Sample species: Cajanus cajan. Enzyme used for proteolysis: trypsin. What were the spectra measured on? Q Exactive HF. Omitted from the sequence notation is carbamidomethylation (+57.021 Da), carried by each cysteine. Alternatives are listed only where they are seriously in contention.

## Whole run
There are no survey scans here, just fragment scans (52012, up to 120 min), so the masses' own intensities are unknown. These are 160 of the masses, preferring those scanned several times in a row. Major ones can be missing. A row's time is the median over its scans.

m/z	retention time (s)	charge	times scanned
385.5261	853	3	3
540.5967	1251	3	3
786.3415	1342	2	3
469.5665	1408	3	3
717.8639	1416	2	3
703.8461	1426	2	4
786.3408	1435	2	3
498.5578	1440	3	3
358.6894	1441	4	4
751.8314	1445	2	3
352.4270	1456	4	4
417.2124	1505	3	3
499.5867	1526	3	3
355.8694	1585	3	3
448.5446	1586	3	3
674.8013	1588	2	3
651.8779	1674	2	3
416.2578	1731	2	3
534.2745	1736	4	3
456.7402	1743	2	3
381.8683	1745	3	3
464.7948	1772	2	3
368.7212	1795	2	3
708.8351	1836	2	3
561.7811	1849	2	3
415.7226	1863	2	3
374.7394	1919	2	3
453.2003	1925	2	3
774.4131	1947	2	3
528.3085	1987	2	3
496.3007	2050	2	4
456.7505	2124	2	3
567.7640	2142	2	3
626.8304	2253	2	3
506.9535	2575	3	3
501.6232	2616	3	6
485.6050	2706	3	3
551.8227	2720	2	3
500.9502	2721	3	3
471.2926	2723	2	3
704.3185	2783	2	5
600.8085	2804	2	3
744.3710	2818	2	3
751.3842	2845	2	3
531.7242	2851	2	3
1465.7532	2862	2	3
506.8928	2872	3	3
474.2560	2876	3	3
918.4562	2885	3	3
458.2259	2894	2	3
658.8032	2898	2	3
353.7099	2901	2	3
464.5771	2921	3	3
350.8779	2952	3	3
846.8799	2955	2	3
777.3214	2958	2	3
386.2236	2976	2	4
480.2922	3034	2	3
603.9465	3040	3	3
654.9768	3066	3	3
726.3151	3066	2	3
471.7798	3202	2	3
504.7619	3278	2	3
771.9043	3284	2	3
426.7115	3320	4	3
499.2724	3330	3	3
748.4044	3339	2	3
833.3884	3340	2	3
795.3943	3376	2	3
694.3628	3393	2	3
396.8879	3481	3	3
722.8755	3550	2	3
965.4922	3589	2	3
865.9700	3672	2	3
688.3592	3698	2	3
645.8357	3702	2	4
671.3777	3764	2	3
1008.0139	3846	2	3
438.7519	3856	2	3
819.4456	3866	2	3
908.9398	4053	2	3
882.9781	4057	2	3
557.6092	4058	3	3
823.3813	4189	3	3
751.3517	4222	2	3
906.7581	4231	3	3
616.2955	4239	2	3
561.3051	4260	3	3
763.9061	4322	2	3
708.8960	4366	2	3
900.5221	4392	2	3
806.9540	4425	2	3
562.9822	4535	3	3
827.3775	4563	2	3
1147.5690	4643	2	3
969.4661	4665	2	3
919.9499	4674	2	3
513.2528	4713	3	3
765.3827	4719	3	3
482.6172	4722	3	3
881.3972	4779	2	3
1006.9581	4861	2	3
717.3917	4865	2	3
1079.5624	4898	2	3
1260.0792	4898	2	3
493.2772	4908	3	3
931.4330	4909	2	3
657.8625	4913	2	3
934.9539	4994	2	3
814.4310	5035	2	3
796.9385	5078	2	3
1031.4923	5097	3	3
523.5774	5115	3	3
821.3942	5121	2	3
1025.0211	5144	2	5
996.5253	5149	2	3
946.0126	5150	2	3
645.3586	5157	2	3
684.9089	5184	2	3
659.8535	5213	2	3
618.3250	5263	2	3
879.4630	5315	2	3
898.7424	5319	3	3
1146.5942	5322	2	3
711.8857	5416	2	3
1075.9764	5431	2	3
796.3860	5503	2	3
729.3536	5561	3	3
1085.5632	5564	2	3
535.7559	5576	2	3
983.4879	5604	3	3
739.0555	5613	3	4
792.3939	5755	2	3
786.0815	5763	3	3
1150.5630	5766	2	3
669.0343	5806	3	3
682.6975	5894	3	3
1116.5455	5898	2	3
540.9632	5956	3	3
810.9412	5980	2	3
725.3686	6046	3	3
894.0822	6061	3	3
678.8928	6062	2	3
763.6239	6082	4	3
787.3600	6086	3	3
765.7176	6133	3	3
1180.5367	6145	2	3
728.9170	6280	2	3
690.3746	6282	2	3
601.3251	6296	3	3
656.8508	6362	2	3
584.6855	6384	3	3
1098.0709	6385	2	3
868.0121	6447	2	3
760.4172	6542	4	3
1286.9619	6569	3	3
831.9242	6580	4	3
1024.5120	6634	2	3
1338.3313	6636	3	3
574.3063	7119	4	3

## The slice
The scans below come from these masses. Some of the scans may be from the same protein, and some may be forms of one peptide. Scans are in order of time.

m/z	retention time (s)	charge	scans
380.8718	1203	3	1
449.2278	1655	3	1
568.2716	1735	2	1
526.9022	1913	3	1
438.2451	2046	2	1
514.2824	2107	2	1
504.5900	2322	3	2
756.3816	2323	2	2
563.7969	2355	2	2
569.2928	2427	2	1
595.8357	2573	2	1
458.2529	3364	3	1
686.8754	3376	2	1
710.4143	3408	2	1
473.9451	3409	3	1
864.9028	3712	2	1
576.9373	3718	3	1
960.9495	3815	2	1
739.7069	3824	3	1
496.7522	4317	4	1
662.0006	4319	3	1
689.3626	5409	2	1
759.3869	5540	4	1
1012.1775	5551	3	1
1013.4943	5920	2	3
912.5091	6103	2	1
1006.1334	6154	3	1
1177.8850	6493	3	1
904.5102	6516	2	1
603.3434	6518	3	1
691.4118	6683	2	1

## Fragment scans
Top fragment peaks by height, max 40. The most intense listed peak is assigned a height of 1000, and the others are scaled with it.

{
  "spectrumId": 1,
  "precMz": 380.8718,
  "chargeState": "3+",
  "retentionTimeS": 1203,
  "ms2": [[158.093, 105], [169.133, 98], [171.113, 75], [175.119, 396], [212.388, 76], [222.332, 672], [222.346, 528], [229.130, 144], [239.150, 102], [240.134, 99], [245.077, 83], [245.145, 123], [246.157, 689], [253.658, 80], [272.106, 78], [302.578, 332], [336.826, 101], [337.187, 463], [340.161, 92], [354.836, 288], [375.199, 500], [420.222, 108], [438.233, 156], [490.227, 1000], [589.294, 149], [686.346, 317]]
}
Best candidate: QKPTPVDEAR
Conf.: confident, 99%
Source protein: phosphoenolpyruvate carboxylase (KK1_025033, A0A151SE33)
What each peak is: y1-NH3 = 158.093, y1 = 175.119, y2-NH3 = 229.130, b2-H2O = 239.150, b2-NH3 = 240.134, int(DE) = 245.077, y2 = 246.157, b3-NH3 = 337.187, y3 = 375.199, b4-NH3 = 438.233, y4 = 490.227, y5 = 589.294, y6 = 686.346

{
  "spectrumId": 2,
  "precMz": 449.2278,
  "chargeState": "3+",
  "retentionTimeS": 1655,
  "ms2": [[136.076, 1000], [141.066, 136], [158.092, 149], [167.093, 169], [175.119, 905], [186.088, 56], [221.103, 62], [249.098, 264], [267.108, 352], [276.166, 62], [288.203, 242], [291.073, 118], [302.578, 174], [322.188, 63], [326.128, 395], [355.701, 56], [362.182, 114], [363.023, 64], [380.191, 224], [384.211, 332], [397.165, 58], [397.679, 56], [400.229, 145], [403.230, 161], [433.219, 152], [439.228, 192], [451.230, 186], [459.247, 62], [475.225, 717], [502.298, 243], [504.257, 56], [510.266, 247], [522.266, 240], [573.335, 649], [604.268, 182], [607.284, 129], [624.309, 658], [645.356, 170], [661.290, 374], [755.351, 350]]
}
Best candidate: EHIAAYGKGNER isolated at M+1
Conf.: confident, 99%
Source protein: Glutamine synthetase (KK1_041929, A0A151R2V9)
What each peak is: immonium Y = 136.076, y1-NH3 = 158.092, y1 = 175.119, b2-H2O = 249.098, b2 = 267.108, int(HIA) = 322.188, b3-H2O = 362.182, b3 = 380.191, b4-H2O = 433.219, b4 = 451.230, y4 = 475.225, b5-H2O = 504.257, b5 = 522.266

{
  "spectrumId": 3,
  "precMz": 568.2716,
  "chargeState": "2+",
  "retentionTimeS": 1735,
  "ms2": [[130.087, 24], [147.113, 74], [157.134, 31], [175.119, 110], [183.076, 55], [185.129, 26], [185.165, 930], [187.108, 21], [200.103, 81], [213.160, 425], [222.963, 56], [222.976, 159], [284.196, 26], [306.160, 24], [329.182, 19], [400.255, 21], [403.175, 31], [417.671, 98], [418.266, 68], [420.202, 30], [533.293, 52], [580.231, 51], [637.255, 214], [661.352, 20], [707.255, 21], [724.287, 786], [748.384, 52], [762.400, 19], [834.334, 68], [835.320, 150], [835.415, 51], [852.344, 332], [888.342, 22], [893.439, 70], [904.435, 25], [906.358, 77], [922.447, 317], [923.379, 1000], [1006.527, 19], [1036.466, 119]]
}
Best candidate: VLAQSGCNMR
Conf.: confident, 99%
Source protein: phosphoenolpyruvate carboxylase (KK1_025033, A0A151SE33)
What each peak is: int(LA-CO) = 157.134, y1 = 175.119, int(LA) = 185.129, a2 = 185.165, int(AQ) = 200.103, b2 = 213.160, b3 = 284.196, y2 = 306.160, y3-NH3 = 403.175, y7-H2O(2+) = 417.671, y3 = 420.202, y4 = 580.231, y5 = 637.255, y6-NH3 = 707.255, y6 = 724.287, y7-H2O = 834.334, y7-NH3 = 835.320, y7 = 852.344, y8-NH3 = 906.358, y8 = 923.379, y9 = 1036.466
Probably co-isolated: LVSSSQDGTIK (2+, m/z 567.80): y1 = 147.113, y4 = 418.266, y5 = 533.293, y6 = 661.352, y7 = 748.384, y8 = 835.415, y9 = 922.447

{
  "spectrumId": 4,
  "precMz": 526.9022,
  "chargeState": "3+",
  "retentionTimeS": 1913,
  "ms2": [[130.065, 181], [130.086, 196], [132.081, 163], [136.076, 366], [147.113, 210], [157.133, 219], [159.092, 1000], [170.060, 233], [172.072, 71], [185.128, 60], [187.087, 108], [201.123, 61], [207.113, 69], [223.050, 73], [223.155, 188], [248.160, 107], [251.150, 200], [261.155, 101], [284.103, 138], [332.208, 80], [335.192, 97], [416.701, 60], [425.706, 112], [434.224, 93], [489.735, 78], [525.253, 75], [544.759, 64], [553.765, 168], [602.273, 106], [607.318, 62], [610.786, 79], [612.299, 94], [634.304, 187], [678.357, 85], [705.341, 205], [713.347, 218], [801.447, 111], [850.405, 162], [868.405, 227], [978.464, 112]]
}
Best candidate: GDWNGAGAHTNYSTK
Conf.: confident, 99%
Source protein: Glutamine synthetase (KK1_041929, A0A151R2V9)
What each peak is: y1-NH3 = 130.086, immonium Y = 136.076, y1 = 147.113, int(NG) = 172.072, y2 = 248.160, y3 = 335.192, y7-H2O(2+) = 416.701, y7(2+) = 425.706, y9(2+) = 489.735, y10(2+) = 525.253, y11-H2O(2+) = 544.759, y11(2+) = 553.765, y12-NH3(2+) = 602.273, y12(2+) = 610.786, y5 = 612.299, y6 = 713.347, y7 = 850.405, y9 = 978.464

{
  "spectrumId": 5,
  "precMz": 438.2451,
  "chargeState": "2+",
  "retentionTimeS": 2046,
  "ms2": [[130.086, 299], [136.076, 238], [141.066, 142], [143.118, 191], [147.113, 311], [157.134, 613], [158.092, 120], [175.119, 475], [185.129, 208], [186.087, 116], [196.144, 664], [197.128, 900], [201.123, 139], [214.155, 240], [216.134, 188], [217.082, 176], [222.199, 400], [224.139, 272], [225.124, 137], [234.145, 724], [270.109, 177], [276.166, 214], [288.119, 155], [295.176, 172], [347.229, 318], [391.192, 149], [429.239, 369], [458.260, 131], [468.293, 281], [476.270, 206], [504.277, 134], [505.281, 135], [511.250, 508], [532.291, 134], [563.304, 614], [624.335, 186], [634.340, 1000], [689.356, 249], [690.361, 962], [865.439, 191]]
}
Best candidate: QLASELSK
Conf.: confident, 99%
Source protein: a variant or close relative of phosphoenolpyruvate carboxylase (KK1_025033, A0A151SE33)
What each peak is: y1-NH3 = 130.086, y1 = 147.113, int(LA-CO) = 157.134, int(LA) = 185.129, int(LS) = 201.123, a2 = 214.155, y2-H2O = 216.134, int(SE) = 217.082, b2-H2O = 224.139, b2-NH3 = 225.124, y2 = 234.145, int(ASE-H2O) = 270.109, int(ASE) = 288.119, b3-H2O = 295.176, y3 = 347.229, p-H2O(2+) = 429.239, y4-H2O = 458.260, y4 = 476.270, b5-H2O = 511.250, y5 = 563.304, b6-H2O = 624.335, y6 = 634.340

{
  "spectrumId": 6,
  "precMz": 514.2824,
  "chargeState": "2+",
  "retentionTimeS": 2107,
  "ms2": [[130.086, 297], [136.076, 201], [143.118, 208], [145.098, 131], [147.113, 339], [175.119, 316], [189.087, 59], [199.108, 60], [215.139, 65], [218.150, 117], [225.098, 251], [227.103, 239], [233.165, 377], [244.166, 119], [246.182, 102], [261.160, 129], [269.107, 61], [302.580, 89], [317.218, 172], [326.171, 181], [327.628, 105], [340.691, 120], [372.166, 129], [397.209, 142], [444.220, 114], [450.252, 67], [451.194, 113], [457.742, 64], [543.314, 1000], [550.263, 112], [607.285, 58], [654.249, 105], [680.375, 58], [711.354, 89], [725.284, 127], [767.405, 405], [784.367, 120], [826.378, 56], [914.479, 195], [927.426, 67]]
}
Best candidate: IFSHPEVAK
Conf.: confident, 99%
Source protein: Glutamine synthetase (KK1_041929, A0A151R2V9)
What each peak is: y1-NH3 = 130.086, y1 = 147.113, int(PE-CO) = 199.108, y2 = 218.150, int(SH) = 225.098, int(PE) = 227.103, a2 = 233.165, b2 = 261.160, y3 = 317.218, int(PEV) = 326.171, y6(2+) = 340.691, int(FSH) = 372.166, int(PEVA) = 397.209, int(SHPE) = 451.194, y8(2+) = 457.742, y5 = 543.314, y6 = 680.375, b6 = 711.354, y7 = 767.405, y8 = 914.479

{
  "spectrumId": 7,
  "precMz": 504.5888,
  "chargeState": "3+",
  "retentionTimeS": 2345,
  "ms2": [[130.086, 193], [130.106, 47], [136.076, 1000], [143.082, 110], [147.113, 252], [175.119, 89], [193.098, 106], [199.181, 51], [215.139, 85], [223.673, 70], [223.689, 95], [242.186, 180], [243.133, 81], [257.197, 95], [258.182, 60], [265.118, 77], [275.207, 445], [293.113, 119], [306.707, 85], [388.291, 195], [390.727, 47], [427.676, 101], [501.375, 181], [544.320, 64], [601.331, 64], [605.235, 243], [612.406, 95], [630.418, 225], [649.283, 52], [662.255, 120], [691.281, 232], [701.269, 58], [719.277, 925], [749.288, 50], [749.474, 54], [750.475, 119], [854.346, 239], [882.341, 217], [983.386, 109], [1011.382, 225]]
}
Best candidate: SMRDDGGYEIIKK
Conf.: confident, 99%
Source protein: Glutamine synthetase (KK1_041929, A0A151R2V9)
What each peak is: y1-NH3 = 130.086, immonium Y = 136.076, y1 = 147.113, int(EI-CO) = 215.139, int(IK) = 242.186, int(EI) = 243.133, y2-H2O = 257.197, y2-NH3 = 258.182, int(YE-CO) = 265.118, y2 = 275.207, int(YE) = 293.113, y5-H2O(2+) = 306.707, y3 = 388.291, y4 = 501.375, b5 = 605.235, y5-H2O = 612.406, y5 = 630.418, b6 = 662.255, a7 = 691.281, b7-H2O = 701.269, b7 = 719.277, a8 = 854.346, b8 = 882.341, a9 = 983.386, b9 = 1011.382

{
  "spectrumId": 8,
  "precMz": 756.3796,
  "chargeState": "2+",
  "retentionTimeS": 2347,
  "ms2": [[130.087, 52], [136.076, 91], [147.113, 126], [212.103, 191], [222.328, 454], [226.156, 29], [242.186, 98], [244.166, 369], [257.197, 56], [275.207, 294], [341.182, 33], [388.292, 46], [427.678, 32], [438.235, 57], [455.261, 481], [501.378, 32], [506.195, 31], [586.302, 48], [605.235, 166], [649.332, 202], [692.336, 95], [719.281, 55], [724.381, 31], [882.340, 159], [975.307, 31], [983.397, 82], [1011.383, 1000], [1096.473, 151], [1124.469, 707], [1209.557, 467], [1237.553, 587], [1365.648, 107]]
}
Same neutral mass as scan 7, in a different charge state and at about the same time. Recurring here: that scan's b5, b7, b8, b9, y1, y2, y3 and y4.
Best candidate: SMRDDGGYEIIKK
Conf.: confident, 99%
Source protein: Glutamine synthetase (KK1_041929, A0A151R2V9)
What each peak is: y1-NH3 = 130.087, immonium Y = 136.076, y1 = 147.113, int(IK) = 242.186, y2-H2O = 257.197, y2 = 275.207, y3 = 388.292, y4 = 501.378, b9(2+) = 506.195, b5 = 605.235, b7 = 719.281, b8 = 882.340, b9 = 1011.383, a10 = 1096.473, b10 = 1124.469, a11 = 1209.557, b11 = 1237.553, b12 = 1365.648

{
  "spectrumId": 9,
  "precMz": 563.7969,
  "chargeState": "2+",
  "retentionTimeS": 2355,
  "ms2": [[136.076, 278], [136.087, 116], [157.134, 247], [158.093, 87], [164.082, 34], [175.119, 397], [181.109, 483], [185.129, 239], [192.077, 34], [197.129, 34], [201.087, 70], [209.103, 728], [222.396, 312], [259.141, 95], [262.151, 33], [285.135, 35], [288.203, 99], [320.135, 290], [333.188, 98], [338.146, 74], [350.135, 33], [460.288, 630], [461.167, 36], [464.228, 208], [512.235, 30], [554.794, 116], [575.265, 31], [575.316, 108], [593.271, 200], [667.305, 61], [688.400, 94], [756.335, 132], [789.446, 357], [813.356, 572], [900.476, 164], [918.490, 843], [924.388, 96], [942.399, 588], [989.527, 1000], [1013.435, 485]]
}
Best candidate: HAETLDAITR
Conf.: confident, 99%
Source protein: phosphoenolpyruvate carboxylase (KK1_025033, A0A151SE33)
What each peak is: int(AI-CO) = 157.134, y1-NH3 = 158.093, y1 = 175.119, a2 = 181.109, int(AI) = 185.129, int(AE) = 201.087, b2 = 209.103, y2-NH3 = 259.141, b3-H2O = 320.135, b3 = 338.146, y4 = 460.288, p-H2O(2+) = 554.794, y5 = 575.316, b6 = 667.305, y6 = 688.400, y7 = 789.446, y8-H2O = 900.476, y8 = 918.490, y9 = 989.527

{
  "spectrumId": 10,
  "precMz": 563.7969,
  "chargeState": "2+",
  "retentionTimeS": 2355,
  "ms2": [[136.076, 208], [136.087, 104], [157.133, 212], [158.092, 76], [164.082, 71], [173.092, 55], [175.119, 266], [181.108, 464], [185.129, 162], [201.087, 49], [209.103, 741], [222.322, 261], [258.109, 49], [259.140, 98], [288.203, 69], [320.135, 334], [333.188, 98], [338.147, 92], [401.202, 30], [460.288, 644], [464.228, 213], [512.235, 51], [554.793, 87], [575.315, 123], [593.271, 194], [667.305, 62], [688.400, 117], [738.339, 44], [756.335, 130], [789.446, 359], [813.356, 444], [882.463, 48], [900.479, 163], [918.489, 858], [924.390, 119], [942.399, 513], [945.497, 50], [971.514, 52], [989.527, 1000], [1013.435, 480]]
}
Same precursor as scan 9 and at about the same time. Recurring here: scan 9's b6, y1, y4, y5, y6, y7, y8 and y9.
Best candidate: HAETLDAITR
Conf.: confident, 99%
Source protein: phosphoenolpyruvate carboxylase (KK1_025033, A0A151SE33)
What each peak is: int(AI-CO) = 157.133, y1-NH3 = 158.092, int(AE-CO) = 173.092, y1 = 175.119, a2 = 181.108, int(AI) = 185.129, int(AE) = 201.087, b2 = 209.103, y2-NH3 = 259.140, b3-H2O = 320.135, b3 = 338.147, int(TLDA) = 401.202, y4 = 460.288, p-H2O(2+) = 554.793, y5 = 575.315, b6 = 667.305, y6 = 688.400, b7 = 738.339, y7 = 789.446, y8-H2O = 900.479, y8 = 918.489, y9-H2O = 971.514, y9 = 989.527

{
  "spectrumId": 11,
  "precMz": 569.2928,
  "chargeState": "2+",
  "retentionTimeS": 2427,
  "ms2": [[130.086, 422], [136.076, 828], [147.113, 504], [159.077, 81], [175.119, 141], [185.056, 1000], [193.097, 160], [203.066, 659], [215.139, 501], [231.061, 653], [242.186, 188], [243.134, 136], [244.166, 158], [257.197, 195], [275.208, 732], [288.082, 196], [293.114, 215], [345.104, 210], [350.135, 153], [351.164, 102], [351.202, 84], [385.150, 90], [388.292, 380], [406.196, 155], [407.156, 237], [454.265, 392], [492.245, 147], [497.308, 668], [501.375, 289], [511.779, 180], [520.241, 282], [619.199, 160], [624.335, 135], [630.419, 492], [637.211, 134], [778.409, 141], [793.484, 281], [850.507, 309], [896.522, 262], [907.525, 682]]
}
Compared with scan 7, this peptide measures about 374.17 Da lighter. The peaks in common include that scan's y1, y2, y3, y4 and y5. Shifted by that mass: that scan's b5 to 231.061 (b2 here), b6 to 288.082 (b3 here), b7 to 345.104 (b4 here), b9 to 637.211 (b6 here).
Best candidate: DDGGYEIIKK
Conf.: confident, 99%
Source protein: Glutamine synthetase (KK1_041929, A0A151R2V9)
What each peak is: y1-NH3 = 130.086, immonium Y = 136.076, y1 = 147.113, a2 = 203.066, int(EI-CO) = 215.139, b2 = 231.061, int(IK) = 242.186, int(EI) = 243.134, y2-H2O = 257.197, y2 = 275.208, b3 = 288.082, int(YE) = 293.114, b4 = 345.104, int(GYE) = 350.135, y3 = 388.292, int(YEI) = 406.196, int(GGYE) = 407.156, y8(2+) = 454.265, y4 = 501.375, y9(2+) = 511.779, b6-H2O = 619.199, y5 = 630.419, b6 = 637.211, y6 = 793.484, y7 = 850.507, y8 = 907.525

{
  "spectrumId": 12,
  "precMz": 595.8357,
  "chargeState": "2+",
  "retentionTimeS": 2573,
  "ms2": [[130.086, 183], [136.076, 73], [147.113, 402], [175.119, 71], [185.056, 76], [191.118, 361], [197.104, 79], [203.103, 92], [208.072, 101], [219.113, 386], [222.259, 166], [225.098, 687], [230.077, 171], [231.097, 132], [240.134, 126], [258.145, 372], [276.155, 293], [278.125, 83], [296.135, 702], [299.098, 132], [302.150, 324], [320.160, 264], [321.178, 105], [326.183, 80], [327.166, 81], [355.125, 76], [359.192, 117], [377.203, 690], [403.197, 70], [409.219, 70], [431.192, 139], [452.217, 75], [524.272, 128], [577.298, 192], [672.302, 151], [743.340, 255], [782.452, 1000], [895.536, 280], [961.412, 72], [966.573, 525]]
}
Best candidate: SHALPTQLPAR
Conf.: probable, 90%
Source protein: phosphoenolpyruvate carboxylase (KK1_025033, A0A151SE33)
What each peak is: y1 = 175.119, a2 = 197.104, b2 = 225.098, b3-H2O = 278.125, b3 = 296.135, y3-NH3 = 326.183, int(PTQ) = 327.166, b7-H2O(2+) = 359.192, b4 = 409.219, y7 = 782.452, y8 = 895.536, y9 = 966.573
Probably co-isolated: DNSMAGYMSSK (2+, m/z 595.74): y1 = 147.113, b2 = 230.077, y3 = 321.178, y4 = 452.217, y6 = 672.302, y7 = 743.340, y9 = 961.412

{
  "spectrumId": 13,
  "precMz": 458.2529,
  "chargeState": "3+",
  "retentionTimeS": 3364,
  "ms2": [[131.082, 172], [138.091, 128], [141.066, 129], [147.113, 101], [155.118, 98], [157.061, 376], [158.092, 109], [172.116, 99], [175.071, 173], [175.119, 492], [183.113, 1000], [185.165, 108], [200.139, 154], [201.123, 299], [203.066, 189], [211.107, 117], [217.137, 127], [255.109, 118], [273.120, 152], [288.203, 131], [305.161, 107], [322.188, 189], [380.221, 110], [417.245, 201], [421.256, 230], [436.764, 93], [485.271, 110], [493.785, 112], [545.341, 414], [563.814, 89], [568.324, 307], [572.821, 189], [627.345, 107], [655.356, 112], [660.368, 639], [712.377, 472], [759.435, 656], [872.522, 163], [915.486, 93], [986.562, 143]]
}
Best candidate: EVGTNLVDKIER
Conf.: confident, 99%
Source protein: phosphoenolpyruvate carboxylase (KK1_025033, A0A151SE33)
What each peak is: y1-NH3 = 158.092, y1 = 175.119, a2 = 201.123, b2-H2O = 211.107, int(GTN-H2O) = 255.109, int(GTN) = 273.120, y6(2+) = 380.221, y3 = 417.245, y7(2+) = 436.764, y8-NH3(2+) = 485.271, y8(2+) = 493.785, y4 = 545.341, y10-H2O(2+) = 563.814, y10(2+) = 572.821, y5 = 660.368, y6 = 759.435, y7 = 872.522, y8 = 986.562
Probably co-isolated: SDGSFVFR (2+, m/z 457.72): b2 = 203.066, y2 = 322.188, y3 = 421.256, y4 = 568.324, y5 = 655.356, y6 = 712.377

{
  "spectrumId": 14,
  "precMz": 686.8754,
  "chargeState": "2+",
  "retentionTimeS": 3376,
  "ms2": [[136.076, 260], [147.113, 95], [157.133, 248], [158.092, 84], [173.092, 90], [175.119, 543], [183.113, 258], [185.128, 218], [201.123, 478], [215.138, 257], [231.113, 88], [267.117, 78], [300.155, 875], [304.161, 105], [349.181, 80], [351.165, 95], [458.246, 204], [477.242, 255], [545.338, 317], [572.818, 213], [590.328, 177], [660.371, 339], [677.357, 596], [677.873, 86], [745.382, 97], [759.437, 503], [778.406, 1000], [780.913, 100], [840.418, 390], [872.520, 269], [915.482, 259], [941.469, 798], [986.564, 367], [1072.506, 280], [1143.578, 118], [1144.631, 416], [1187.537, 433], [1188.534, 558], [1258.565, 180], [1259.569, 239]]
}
The same neutral mass as scan 13, at another charge and at about the same time. The peaks in common include that scan's y1, y4, y5, y6, y7, y8 and y10(2+).
Best candidate: EVGTNLVDKIER
Conf.: confident, 99%
Source protein: phosphoenolpyruvate carboxylase (KK1_025033, A0A151SE33)
What each peak is: y1-NH3 = 158.092, y1 = 175.119, a2 = 201.123, y2 = 304.161, y4 = 545.338, y10(2+) = 572.818, y5 = 660.371, p-H2O(2+) = 677.873, y6 = 759.437, y7 = 872.520, y8 = 986.564, y10 = 1144.631
Probably co-isolated: IADMYTSLQSSR (2+, m/z 686.33): b2 = 185.128, b3 = 300.155, y3 = 349.181, y4 = 477.242, y5 = 590.328, y6 = 677.357, y7 = 778.406, y8 = 941.469, y9 = 1072.506, y10 = 1187.537, y11 = 1258.565

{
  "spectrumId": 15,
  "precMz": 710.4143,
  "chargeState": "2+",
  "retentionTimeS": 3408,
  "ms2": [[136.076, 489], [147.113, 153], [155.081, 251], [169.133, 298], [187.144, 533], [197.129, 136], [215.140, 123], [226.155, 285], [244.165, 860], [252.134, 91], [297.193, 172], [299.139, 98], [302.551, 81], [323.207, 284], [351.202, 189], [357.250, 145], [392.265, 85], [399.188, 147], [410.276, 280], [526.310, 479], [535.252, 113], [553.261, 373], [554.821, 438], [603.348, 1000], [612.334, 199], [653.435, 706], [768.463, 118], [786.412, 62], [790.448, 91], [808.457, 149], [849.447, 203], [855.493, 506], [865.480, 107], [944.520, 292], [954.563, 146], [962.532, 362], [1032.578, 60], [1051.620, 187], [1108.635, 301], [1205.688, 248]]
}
Best candidate: TLPGPVSDPAKLPK
Conf.: confident, 99%
Source protein: Glutamine synthetase (KK1_041929, A0A151R2V9)
What each peak is: y1 = 147.113, int(PG) = 155.081, a2 = 187.144, b2-H2O = 197.129, b2 = 215.140, y2-H2O = 226.155, y2 = 244.165, int(PGP) = 252.134, int(PAK) = 297.193, b4-H2O = 351.202, y3 = 357.250, int(PVSD) = 399.188, int(PAKL) = 410.276, y10(2+) = 526.310, int(PGPVSD) = 553.261, y11(2+) = 554.821, y12(2+) = 603.348, y6 = 653.435, y7 = 768.463, y8 = 855.493, y9 = 954.563, y10 = 1051.620, y11 = 1108.635, y12 = 1205.688

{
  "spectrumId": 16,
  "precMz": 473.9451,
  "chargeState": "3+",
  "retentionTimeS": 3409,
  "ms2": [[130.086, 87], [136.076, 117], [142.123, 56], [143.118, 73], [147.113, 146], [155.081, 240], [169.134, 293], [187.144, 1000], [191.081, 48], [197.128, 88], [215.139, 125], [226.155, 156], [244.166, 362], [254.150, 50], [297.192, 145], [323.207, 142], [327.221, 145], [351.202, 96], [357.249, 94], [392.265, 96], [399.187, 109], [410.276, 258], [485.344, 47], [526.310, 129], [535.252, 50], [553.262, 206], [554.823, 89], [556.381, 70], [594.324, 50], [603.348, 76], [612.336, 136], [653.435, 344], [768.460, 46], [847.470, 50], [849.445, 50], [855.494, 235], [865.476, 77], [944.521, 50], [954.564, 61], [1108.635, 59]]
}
The same neutral mass as scan 15, in a different charge state and at about the same time. The peaks in common include scan 15's y6, y7, y8, y9, y10(2+), y11, y11(2+) and y12(2+).
Best candidate: TLPGPVSDPAKLPK
Conf.: confident, 99%
Source protein: Glutamine synthetase (KK1_041929, A0A151R2V9)
What each peak is: y1-NH3 = 130.086, y1 = 147.113, int(PG) = 155.081, a2 = 187.144, b2-H2O = 197.128, b2 = 215.139, y2-H2O = 226.155, y2 = 244.166, int(GPV) = 254.150, int(PAK) = 297.192, y6(2+) = 327.221, b4-H2O = 351.202, y3 = 357.249, int(PVSD) = 399.187, int(PAKL) = 410.276, y4 = 485.344, y10(2+) = 526.310, int(PGPVSD) = 553.262, y11(2+) = 554.823, y5 = 556.381, y12(2+) = 603.348, y6 = 653.435, y7 = 768.460, y8 = 855.494, y9 = 954.564, y11 = 1108.635

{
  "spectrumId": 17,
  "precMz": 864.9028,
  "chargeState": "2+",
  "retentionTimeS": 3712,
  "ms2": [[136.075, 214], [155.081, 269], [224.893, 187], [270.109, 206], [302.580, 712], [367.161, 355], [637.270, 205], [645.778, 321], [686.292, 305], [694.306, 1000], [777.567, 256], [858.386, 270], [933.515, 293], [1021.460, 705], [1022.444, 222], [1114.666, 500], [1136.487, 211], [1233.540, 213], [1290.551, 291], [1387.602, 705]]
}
Best candidate: LDIPGPDYMQSNHNK
Conf.: probable, 90%
Source protein: phosphoenolpyruvate carboxylase (KK1_025033, A0A151SE33)
What each peak is: immonium Y = 136.075, int(PG) = 155.081, int(GPD) = 270.109, int(PGPD) = 367.161, y11-NH3(2+) = 637.270, y11(2+) = 645.778, y12(2+) = 694.306, y7 = 858.386, y8 = 1021.460, y9 = 1136.487, y10 = 1233.540, y11 = 1290.551, y12 = 1387.602

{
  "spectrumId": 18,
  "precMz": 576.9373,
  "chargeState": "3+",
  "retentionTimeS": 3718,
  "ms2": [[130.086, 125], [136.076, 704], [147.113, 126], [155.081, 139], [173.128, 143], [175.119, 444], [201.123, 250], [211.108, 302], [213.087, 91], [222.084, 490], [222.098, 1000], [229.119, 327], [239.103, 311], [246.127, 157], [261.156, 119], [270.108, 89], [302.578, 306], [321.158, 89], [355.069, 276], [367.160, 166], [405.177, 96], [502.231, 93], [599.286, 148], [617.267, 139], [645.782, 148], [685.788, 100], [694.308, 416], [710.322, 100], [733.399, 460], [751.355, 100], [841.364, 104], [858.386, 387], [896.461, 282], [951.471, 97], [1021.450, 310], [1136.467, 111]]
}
Same neutral mass as scan 17, in a different charge state and at about the same time. Recurring here: that scan's y7, y8, y9, y11(2+) and y12(2+).
Best candidate: LDIPGPDYMQSNHNK
Conf.: confident, 99%
Source protein: phosphoenolpyruvate carboxylase (KK1_025033, A0A151SE33)
What each peak is: y1-NH3 = 130.086, immonium Y = 136.076, y1 = 147.113, int(PG) = 155.081, a2 = 201.123, b2-H2O = 211.108, int(PD) = 213.087, b2 = 229.119, y2 = 261.156, int(GPD) = 270.108, int(PGPD) = 367.160, y8-H2O(2+) = 502.231, y5 = 599.286, y10(2+) = 617.267, y11(2+) = 645.782, y12-NH3(2+) = 685.788, y12(2+) = 694.308, y6-NH3 = 710.322, y7-NH3 = 841.364, y7 = 858.386, y8 = 1021.450, y9 = 1136.467

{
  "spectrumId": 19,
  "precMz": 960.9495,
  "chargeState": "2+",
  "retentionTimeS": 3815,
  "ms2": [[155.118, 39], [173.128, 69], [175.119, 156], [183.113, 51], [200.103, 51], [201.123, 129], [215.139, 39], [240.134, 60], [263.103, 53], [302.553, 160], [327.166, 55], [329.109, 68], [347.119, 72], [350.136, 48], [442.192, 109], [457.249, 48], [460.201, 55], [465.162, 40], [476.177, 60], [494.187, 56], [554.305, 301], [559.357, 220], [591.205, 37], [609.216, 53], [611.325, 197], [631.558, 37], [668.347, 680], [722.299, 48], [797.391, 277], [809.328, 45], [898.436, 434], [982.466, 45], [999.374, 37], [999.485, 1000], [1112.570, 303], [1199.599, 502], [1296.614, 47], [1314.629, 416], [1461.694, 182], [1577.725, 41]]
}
Best candidate: LSGSDFDSLTTEGGPGPQR
Conf.: confident, 99%
Source protein: RNA-binding protein 8A (KK1_025387, A0A151SCY6)
What each peak is: a2 = 173.128, y1 = 175.119, b2-H2O = 183.113, b2 = 201.123, int(LT) = 215.139, b3-H2O = 240.134, int(DF) = 263.103, b4-H2O = 327.166, int(SGSD) = 347.119, int(SDF) = 350.136, b5-H2O = 442.192, y4 = 457.249, b5 = 460.201, int(SDFD) = 465.162, y5 = 554.305, y6 = 611.325, y7 = 668.347, b7 = 722.299, y8 = 797.391, b8 = 809.328, y9 = 898.436, y10-NH3 = 982.466, y10 = 999.485, y11 = 1112.570, y12 = 1199.599, y13-H2O = 1296.614, y13 = 1314.629, y14 = 1461.694

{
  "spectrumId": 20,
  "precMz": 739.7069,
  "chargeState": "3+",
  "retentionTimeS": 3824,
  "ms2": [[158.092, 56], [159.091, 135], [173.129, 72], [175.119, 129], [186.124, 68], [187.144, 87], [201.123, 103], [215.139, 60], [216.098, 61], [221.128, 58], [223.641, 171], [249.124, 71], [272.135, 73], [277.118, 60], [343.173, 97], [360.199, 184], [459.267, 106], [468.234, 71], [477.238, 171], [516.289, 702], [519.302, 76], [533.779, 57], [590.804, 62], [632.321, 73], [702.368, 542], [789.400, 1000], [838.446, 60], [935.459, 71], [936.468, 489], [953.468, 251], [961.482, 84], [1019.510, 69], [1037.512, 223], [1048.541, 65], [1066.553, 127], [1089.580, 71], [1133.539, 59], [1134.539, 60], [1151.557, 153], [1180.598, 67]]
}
Best candidate: LTGKHETADINTFSWGVANR
Conf.: confident, 99%
Source protein: Glutamine synthetase (KK1_041929, A0A151R2V9)
What each peak is: y1-NH3 = 158.092, immonium W = 159.091, y1 = 175.119, int(GK) = 186.124, a2 = 187.144, b2 = 215.139, int(NT) = 216.098, int(TF-CO) = 221.128, int(TF) = 249.124, y2-NH3 = 272.135, y3-NH3 = 343.173, y3 = 360.199, y4 = 459.267, b9-H2O(2+) = 468.234, b9(2+) = 477.238, y5 = 516.289, b5-H2O = 519.302, b10(2+) = 533.779, b11(2+) = 590.804, b12-H2O(2+) = 632.321, y6 = 702.368, y7 = 789.400, b8 = 838.446, b9-H2O = 935.459, y8 = 936.468, b9 = 953.468, y9-H2O = 1019.510, y9 = 1037.512, b10-H2O = 1048.541, b10 = 1066.553, y10-H2O = 1133.539, y10-NH3 = 1134.539, y10 = 1151.557, b11 = 1180.598

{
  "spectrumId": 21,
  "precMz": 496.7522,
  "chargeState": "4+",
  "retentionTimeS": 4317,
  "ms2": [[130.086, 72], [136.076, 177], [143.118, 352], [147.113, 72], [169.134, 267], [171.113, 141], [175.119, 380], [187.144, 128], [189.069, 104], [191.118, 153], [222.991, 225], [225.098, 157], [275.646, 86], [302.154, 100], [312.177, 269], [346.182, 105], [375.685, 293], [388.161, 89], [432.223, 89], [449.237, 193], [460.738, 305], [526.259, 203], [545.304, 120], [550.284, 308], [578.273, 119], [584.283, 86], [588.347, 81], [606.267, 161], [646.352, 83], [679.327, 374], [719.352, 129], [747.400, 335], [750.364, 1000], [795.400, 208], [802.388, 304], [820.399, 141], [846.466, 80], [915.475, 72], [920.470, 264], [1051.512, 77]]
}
Best candidate: AFSHYLTLMGIAETHHR
Conf.: confident, 99%
Source protein: phosphoenolpyruvate carboxylase (KK1_025033, A0A151SE33)
What each peak is: immonium Y = 136.076, int(GI-CO) = 143.118, int(GI) = 171.113, y1 = 175.119, int(MG) = 189.069, a2 = 191.118, int(SH) = 225.098, y4(2+) = 275.646, int(LMG) = 302.154, y2 = 312.177, int(TLM) = 346.182, y6(2+) = 375.685, int(SHY) = 388.161, y3 = 449.237, y8(2+) = 460.738, y9(2+) = 526.259, y4 = 550.284, a5 = 578.273, b5 = 606.267, y5 = 679.327, b6 = 719.352, y6 = 750.364, b7-H2O = 802.388, b7 = 820.399, b8-H2O = 915.475, y8 = 920.470, y9 = 1051.512
Probably co-isolated: ASSVAQVVTTLQER (3+, m/z 496.94): y3 = 432.223, y4 = 545.304, y5 = 646.352, y6 = 747.400, y7 = 846.466

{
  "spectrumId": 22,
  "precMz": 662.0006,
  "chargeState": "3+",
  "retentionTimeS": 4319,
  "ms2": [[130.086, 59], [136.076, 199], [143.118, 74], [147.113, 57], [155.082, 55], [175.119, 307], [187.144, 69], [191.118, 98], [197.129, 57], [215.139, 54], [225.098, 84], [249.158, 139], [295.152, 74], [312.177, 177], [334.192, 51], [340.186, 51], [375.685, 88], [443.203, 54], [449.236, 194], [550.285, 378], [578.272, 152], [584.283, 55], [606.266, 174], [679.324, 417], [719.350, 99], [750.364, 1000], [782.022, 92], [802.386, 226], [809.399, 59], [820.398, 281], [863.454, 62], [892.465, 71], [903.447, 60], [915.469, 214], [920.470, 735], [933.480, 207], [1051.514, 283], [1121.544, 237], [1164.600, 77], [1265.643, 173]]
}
The same neutral mass as scan 21, at another charge and at about the same time. The peaks in common include that scan's y2, y3, y4, y5, y6, y6(2+), y8 and y9.
Best candidate: AFSHYLTLMGIAETHHR
Conf.: confident, 99%
Source protein: phosphoenolpyruvate carboxylase (KK1_025033, A0A151SE33)
What each peak is: immonium Y = 136.076, y1 = 175.119, int(LT-CO) = 187.144, a2 = 191.118, int(LT-H2O) = 197.129, int(LT) = 215.139, int(SH) = 225.098, y2-NH3 = 295.152, y2 = 312.177, y6(2+) = 375.685, b4 = 443.203, y3 = 449.236, y4 = 550.285, a5 = 578.272, b5 = 606.266, y5 = 679.324, b6 = 719.350, y6 = 750.364, b7-H2O = 802.386, b7 = 820.398, y7 = 863.454, y8-NH3 = 903.447, b8-H2O = 915.469, y8 = 920.470, b8 = 933.480, y9 = 1051.514, b10 = 1121.544, y10 = 1164.600, y11 = 1265.643

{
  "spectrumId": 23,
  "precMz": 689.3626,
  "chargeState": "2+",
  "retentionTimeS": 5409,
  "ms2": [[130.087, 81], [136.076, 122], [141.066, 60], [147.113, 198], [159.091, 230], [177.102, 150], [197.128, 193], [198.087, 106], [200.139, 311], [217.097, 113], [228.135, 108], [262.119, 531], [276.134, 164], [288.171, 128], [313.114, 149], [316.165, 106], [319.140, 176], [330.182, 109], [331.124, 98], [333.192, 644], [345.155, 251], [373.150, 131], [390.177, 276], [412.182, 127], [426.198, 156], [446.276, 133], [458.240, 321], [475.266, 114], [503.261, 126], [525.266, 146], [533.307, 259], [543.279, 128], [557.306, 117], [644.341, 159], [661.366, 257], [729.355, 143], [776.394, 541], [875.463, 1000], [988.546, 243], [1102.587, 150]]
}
Best candidate: AGFNIVDQSLWK
Conf.: confident, 99%
Source protein: phosphoenolpyruvate carboxylase (KK1_025033, A0A151SE33)
What each peak is: y1-NH3 = 130.087, y1 = 147.113, immonium W = 159.091, int(NI-CO) = 200.139, int(NI) = 228.135, int(FN) = 262.119, b3 = 276.134, int(DQS-H2O) = 313.114, y2-NH3 = 316.165, int(GFN) = 319.140, int(DQS) = 331.124, y2 = 333.192, b4-NH3 = 373.150, b4 = 390.177, y3 = 446.276, a5 = 475.266, b5 = 503.261, y4 = 533.307, y5-NH3 = 644.341, y5 = 661.366, y6 = 776.394, y7 = 875.463, y8 = 988.546, y9 = 1102.587

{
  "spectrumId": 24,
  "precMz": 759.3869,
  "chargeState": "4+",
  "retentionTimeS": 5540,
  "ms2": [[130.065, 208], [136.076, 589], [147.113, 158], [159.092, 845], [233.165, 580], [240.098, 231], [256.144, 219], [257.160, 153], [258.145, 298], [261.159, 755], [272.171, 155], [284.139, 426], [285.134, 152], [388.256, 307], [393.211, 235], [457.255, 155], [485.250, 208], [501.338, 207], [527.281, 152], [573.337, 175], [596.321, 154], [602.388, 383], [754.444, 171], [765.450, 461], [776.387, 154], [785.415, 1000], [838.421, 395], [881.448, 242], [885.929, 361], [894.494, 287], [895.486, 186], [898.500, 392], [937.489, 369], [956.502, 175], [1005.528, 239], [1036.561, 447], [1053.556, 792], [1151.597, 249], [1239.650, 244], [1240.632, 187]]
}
Best candidate: IFSHPEVAKEEPWYGIEQEYTLLQK
Conf.: probable, 90%
Source protein: Glutamine synthetase (KK1_041929, A0A151R2V9)
What each peak is: immonium Y = 136.076, y1 = 147.113, immonium W = 159.092, a2 = 233.165, int(PW-CO) = 256.144, y2-H2O = 257.160, y2-NH3 = 258.145, b2 = 261.159, int(PW) = 284.139, y3 = 388.256, a4 = 457.255, b4 = 485.250, y4 = 501.338, y5 = 602.388, y6 = 765.450, b8 = 881.448, b15(2+) = 885.929, y7 = 894.494, y8-NH3 = 1005.528, y9 = 1151.597

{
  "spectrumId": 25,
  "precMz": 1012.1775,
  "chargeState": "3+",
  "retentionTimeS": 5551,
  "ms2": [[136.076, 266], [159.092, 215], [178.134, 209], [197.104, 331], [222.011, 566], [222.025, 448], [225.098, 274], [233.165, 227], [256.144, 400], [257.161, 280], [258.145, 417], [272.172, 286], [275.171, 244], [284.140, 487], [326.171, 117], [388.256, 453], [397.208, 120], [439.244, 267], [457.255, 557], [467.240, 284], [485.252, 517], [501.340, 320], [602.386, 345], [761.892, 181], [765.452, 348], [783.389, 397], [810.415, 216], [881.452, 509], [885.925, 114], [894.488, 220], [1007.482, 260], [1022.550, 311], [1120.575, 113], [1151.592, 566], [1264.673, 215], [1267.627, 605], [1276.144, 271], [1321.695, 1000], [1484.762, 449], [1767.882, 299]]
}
Same neutral mass as scan 24, at another charge and at about the same time. Recurring here: that scan's b8, b15(2+), y3, y4, y5, y6, y7 and y9.
Best candidate: IFSHPEVAKEEPWYGIEQEYTLLQK
Conf.: confident, 99%
Source protein: Glutamine synthetase (KK1_041929, A0A151R2V9)
What each peak is: immonium Y = 136.076, immonium W = 159.092, int(SH-CO) = 197.104, int(SH) = 225.098, a2 = 233.165, int(PW-CO) = 256.144, y2-H2O = 257.161, y2-NH3 = 258.145, y2 = 275.171, int(PW) = 284.140, int(PEV) = 326.171, y3 = 388.256, int(PEVA) = 397.208, a4 = 457.255, b4-H2O = 467.240, b4 = 485.252, y4 = 501.340, y5 = 602.386, y6 = 765.452, b7 = 810.415, b8 = 881.452, b15(2+) = 885.925, y7 = 894.488, y8 = 1022.550, b10-H2O = 1120.575, y9 = 1151.592, y10 = 1264.673, b11 = 1267.627, y11 = 1321.695, y12 = 1484.762, y14 = 1767.882

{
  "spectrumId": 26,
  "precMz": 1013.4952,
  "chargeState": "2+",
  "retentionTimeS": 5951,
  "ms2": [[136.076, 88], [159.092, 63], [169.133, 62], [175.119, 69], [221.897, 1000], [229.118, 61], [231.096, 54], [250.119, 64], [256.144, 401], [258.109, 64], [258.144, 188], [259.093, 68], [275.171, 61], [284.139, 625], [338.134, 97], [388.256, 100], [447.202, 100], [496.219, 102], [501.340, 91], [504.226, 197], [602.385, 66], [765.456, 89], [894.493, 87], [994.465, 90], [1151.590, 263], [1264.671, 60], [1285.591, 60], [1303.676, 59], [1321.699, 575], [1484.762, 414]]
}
Relative to scan 25, this peptide measures about 1008.53 Da lighter. Recurring here: scan 25's y4, y5, y6, y7, y9, y10, y11 and y12. Shifted by that mass: that scan's b11 to 259.093 (b2 here).
Best candidate: EEPWYGIEQEYTLLQK
Conf.: confident, 99%
Source protein: Glutamine synthetase (KK1_041929, A0A151R2V9)
What each peak is: immonium Y = 136.076, immonium W = 159.092, a2 = 231.096, int(PW-CO) = 256.144, int(EQ) = 258.109, y2-NH3 = 258.144, b2 = 259.093, y2 = 275.171, int(PW) = 284.139, b3-H2O = 338.134, y3 = 388.256, int(PWY) = 447.202, y4 = 501.340, int(PWYG) = 504.226, y5 = 602.385, y6 = 765.456, y7 = 894.493, y9 = 1151.590, y10 = 1264.671, y11-H2O = 1303.676, y11 = 1321.699, y12 = 1484.762

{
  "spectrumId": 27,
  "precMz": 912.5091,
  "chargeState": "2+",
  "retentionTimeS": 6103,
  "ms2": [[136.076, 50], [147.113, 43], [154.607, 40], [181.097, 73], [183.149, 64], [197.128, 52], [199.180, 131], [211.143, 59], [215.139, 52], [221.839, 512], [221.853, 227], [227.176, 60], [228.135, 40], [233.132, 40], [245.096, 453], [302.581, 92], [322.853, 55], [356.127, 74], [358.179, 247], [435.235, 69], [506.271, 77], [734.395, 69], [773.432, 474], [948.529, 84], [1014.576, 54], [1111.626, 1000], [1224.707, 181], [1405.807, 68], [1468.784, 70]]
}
Best candidate: LLEPM[Oxidation]LPQLPGIAPYR
Conf.: confident, 99%
Source protein: phosphoenolpyruvate carboxylase (KK1_025033, A0A151SE33)
What each peak is: immonium Y = 136.076, int(LP-CO) = 183.149, a2 = 199.180, int(LP) = 211.143, b2 = 227.176, int(PM[Oxidation]) = 245.096, int(PM[Oxidation]L) = 358.179, y3 = 435.235, y4 = 506.271, y7 = 773.432, y9 = 1014.576, y10 = 1111.626, y11 = 1224.707, y13 = 1468.784

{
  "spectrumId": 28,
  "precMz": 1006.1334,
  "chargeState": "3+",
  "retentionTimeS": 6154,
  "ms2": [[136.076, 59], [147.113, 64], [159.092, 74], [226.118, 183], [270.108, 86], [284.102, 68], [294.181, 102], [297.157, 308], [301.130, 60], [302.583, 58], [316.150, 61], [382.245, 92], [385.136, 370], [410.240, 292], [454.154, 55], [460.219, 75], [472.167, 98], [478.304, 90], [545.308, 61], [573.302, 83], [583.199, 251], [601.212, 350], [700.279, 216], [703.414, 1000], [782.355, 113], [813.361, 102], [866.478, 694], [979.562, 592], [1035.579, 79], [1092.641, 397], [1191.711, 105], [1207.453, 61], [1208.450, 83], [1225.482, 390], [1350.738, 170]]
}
Best candidate: WNYDGSSTDQAPGDDSEVILYPQAIFK
Conf.: probable, 90%
Source protein: Glutamine synthetase (KK1_041929, A0A151R2V9)
What each peak is: immonium Y = 136.076, y1 = 147.113, immonium W = 159.092, int(PQ) = 226.118, int(PGD) = 270.108, b2-NH3 = 284.102, y2 = 294.181, int(QAP) = 297.157, b2 = 301.130, int(SEV) = 316.150, int(PGDD) = 385.136, int(PQAI) = 410.240, int(YPQA) = 460.219, int(PGDDS) = 472.167, y4 = 478.304, int(PGDDSE) = 601.212, y6 = 703.414, y7 = 866.478, y8 = 979.562, y9 = 1092.641, y10 = 1191.711, b11-NH3 = 1208.450, b11 = 1225.482

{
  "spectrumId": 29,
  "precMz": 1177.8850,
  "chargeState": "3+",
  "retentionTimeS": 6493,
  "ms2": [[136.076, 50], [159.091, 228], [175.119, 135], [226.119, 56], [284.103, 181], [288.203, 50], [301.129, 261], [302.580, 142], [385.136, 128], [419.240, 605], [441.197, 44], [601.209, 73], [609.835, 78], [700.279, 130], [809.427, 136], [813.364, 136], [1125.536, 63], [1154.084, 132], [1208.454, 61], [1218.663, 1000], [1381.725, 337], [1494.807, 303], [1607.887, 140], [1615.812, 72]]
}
Compared with scan 28, the neutral mass is about 515.25 Da heavier. Shared peaks include that scan's b2. Moved by the same mass: that scan's y2 to 809.427 (y6 here), y6 to 1218.663 (y10 here), y7 to 1381.725 (y11 here), y8 to 1494.807 (y12 here), y9 to 1607.887 (y13 here).
Best candidate: WNYDGSSTDQAPGDDSEVILYPQAIFKDPFR
Conf.: probable, 90%
Source protein: Glutamine synthetase (KK1_041929, A0A151R2V9)
What each peak is: immonium Y = 136.076, immonium W = 159.091, y1 = 175.119, int(PQ) = 226.119, b2-NH3 = 284.103, b2 = 301.129, int(PGDD) = 385.136, y3 = 419.240, int(PGDDSE) = 601.209, y10(2+) = 609.835, y6 = 809.427, y20(2+) = 1154.084, b11-NH3 = 1208.454, y10 = 1218.663, y11 = 1381.725, y12 = 1494.807, y13 = 1607.887

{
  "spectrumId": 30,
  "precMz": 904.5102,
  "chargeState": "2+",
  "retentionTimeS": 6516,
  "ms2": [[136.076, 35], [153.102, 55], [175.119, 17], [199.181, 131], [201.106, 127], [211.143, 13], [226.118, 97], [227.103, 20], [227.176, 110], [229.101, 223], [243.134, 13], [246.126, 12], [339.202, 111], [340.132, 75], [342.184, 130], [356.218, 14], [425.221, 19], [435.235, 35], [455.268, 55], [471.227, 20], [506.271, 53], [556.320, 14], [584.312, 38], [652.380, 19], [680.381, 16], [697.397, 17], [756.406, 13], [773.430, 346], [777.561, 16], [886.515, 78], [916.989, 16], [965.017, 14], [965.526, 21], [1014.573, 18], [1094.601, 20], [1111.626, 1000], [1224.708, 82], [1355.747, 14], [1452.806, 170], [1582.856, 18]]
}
Relative to scan 27, this peptide measures about 16.00 Da lighter. Recurring here: that scan's b2, y3, y4, y7, y9, y10 and y11. Moved by the same mass: that scan's y13 to 1452.806.
Best candidate: LLEPMLPQLPGIAPYR
Conf.: confident, 99%
Source protein: phosphoenolpyruvate carboxylase (KK1_025033, A0A151SE33)
What each peak is: immonium Y = 136.076, y1 = 175.119, a2 = 199.181, int(PM-CO) = 201.106, int(LP) = 211.143, int(PQ) = 226.118, int(EP) = 227.103, b2 = 227.176, int(PM) = 229.101, int(LE) = 243.134, int(LPQ) = 339.202, int(PML) = 342.184, b3 = 356.218, y3 = 435.235, int(LEPM) = 471.227, y4 = 506.271, y10(2+) = 556.320, b5 = 584.312, int(PMLPQL) = 680.381, b6 = 697.397, y7-NH3 = 756.406, y7 = 773.430, y8 = 886.515, y9 = 1014.573, y10-NH3 = 1094.601, y10 = 1111.626, y11 = 1224.708, y12 = 1355.747, y13 = 1452.806

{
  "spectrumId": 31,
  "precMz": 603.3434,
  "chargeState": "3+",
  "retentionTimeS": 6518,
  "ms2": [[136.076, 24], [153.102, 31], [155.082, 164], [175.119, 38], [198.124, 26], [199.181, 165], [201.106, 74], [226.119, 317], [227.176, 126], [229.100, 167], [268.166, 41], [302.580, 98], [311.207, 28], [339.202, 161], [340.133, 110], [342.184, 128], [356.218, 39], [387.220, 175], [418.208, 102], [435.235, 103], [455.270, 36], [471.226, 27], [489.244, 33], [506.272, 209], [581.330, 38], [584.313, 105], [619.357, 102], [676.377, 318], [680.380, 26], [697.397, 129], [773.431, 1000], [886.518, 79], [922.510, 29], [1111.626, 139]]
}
The same neutral mass as scan 30, in a different charge state and at about the same time. Recurring here: that scan's b5, b6, y1, y3, y4, y7, y8 and y10.
Best candidate: LLEPMLPQLPGIAPYR
Conf.: confident, 99%
Source protein: phosphoenolpyruvate carboxylase (KK1_025033, A0A151SE33)
What each peak is: immonium Y = 136.076, int(PG) = 155.082, y1 = 175.119, int(PQ-CO) = 198.124, a2 = 199.181, int(PM-CO) = 201.106, int(PQ) = 226.119, b2 = 227.176, int(PM) = 229.100, int(LPG) = 268.166, int(LPQ) = 339.202, int(PML) = 342.184, b3 = 356.218, y7(2+) = 387.220, y3-NH3 = 418.208, y3 = 435.235, int(LEPM) = 471.226, y4-NH3 = 489.244, y4 = 506.272, b5 = 584.313, y5 = 619.357, y6 = 676.377, int(PMLPQL) = 680.380, b6 = 697.397, y7 = 773.431, y8 = 886.518, b8 = 922.510, y10 = 1111.626

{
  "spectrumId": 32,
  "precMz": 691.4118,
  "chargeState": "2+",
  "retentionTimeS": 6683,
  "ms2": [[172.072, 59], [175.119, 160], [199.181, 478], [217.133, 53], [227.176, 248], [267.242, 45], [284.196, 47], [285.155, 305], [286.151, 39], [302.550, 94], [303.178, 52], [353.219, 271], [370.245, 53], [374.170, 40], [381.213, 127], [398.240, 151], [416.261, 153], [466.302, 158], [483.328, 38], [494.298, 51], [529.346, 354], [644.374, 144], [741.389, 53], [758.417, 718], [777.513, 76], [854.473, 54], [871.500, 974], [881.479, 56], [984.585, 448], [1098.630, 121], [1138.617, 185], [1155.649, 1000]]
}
Best candidate: LLGNLLNDILQR
Conf.: confident, 99%
Source protein: phosphoenolpyruvate carboxylase (KK1_025033, A0A151SE33)
What each peak is: int(GN) = 172.072, y1 = 175.119, a2 = 199.181, b2 = 227.176, b3 = 284.196, int(LGN) = 285.155, y2-NH3 = 286.151, y2 = 303.178, a4 = 370.245, b4-NH3 = 381.213, b4 = 398.240, y3 = 416.261, b5-NH3 = 494.298, y4 = 529.346, y5 = 644.374, y6-NH3 = 741.389, y6 = 758.417, y7-NH3 = 854.473, y7 = 871.500, y8 = 984.585, y9 = 1098.630, y10-NH3 = 1138.617, y10 = 1155.649

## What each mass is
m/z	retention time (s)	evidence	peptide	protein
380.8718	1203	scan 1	QKPTPVDEAR	phosphoenolpyruvate carboxylase (A0A151SE33)
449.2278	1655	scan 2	EHIAAYGKGNER isolated at M+1	Glutamine synthetase (A0A151R2V9)
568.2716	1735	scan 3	VLAQSGCNMR	phosphoenolpyruvate carboxylase (A0A151SE33)
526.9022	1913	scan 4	GDWNGAGAHTNYSTK	Glutamine synthetase (A0A151R2V9)
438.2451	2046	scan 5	QLASELSK	a variant or close relative of phosphoenolpyruvate carboxylase (A0A151SE33)
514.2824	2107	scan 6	IFSHPEVAK	Glutamine synthetase (A0A151R2V9)
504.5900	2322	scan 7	SMRDDGGYEIIKK	Glutamine synthetase (A0A151R2V9)
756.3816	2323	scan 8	SMRDDGGYEIIKK	Glutamine synthetase (A0A151R2V9)
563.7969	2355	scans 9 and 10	HAETLDAITR	phosphoenolpyruvate carboxylase (A0A151SE33)
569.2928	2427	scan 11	DDGGYEIIKK	Glutamine synthetase (A0A151R2V9)
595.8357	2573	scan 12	SHALPTQLPAR	phosphoenolpyruvate carboxylase (A0A151SE33)
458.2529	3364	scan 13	EVGTNLVDKIER	phosphoenolpyruvate carboxylase (A0A151SE33)
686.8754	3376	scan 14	EVGTNLVDKIER	phosphoenolpyruvate carboxylase (A0A151SE33)
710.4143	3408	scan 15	TLPGPVSDPAKLPK	Glutamine synthetase (A0A151R2V9)
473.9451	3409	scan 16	TLPGPVSDPAKLPK	Glutamine synthetase (A0A151R2V9)
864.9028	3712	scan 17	LDIPGPDYMQSNHNK	phosphoenolpyruvate carboxylase (A0A151SE33)
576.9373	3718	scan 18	LDIPGPDYMQSNHNK	phosphoenolpyruvate carboxylase (A0A151SE33)
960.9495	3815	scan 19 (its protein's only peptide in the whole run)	LSGSDFDSLTTEGGPGPQR	RNA-binding protein 8A (A0A151SCY6) (rests on one peptide)
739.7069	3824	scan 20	LTGKHETADINTFSWGVANR	Glutamine synthetase (A0A151R2V9)
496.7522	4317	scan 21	AFSHYLTLMGIAETHHR	phosphoenolpyruvate carboxylase (A0A151SE33)
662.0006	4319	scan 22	AFSHYLTLMGIAETHHR	phosphoenolpyruvate carboxylase (A0A151SE33)
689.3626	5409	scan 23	AGFNIVDQSLWK	phosphoenolpyruvate carboxylase (A0A151SE33)
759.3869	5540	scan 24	IFSHPEVAKEEPWYGIEQEYTLLQK	Glutamine synthetase (A0A151R2V9)
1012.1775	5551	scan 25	IFSHPEVAKEEPWYGIEQEYTLLQK	Glutamine synthetase (A0A151R2V9)
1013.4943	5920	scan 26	EEPWYGIEQEYTLLQK	Glutamine synthetase (A0A151R2V9)
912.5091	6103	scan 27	LLEPM[Oxidation]LPQLPGIAPYR	phosphoenolpyruvate carboxylase (A0A151SE33)
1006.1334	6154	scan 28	WNYDGSSTDQAPGDDSEVILYPQAIFK	Glutamine synthetase (A0A151R2V9)
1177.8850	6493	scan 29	WNYDGSSTDQAPGDDSEVILYPQAIFKDPFR	Glutamine synthetase (A0A151R2V9)
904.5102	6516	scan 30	LLEPMLPQLPGIAPYR	phosphoenolpyruvate carboxylase (A0A151SE33)
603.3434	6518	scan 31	LLEPMLPQLPGIAPYR	phosphoenolpyruvate carboxylase (A0A151SE33)
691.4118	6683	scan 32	LLGNLLNDILQR	phosphoenolpyruvate carboxylase (A0A151SE33)

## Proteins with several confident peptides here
- Scans 1, 3, 5, 9, 10, 12, 13, 14, 17, 18, 21, 22, 23, 27, 30, 31 and 32: 11 peptides of phosphoenolpyruvate carboxylase (KK1_025033, A0A151SE33) or of its close relatives.
- Scans 2, 4, 6, 7, 8, 11, 15, 16, 20, 24, 25, 26, 28 and 29: 11 peptides of Glutamine synthetase (KK1_041929, A0A151R2V9). These scans cover residues 39-83, 113-137, 241-268, 279-290 and 292-311 of its 356 residues.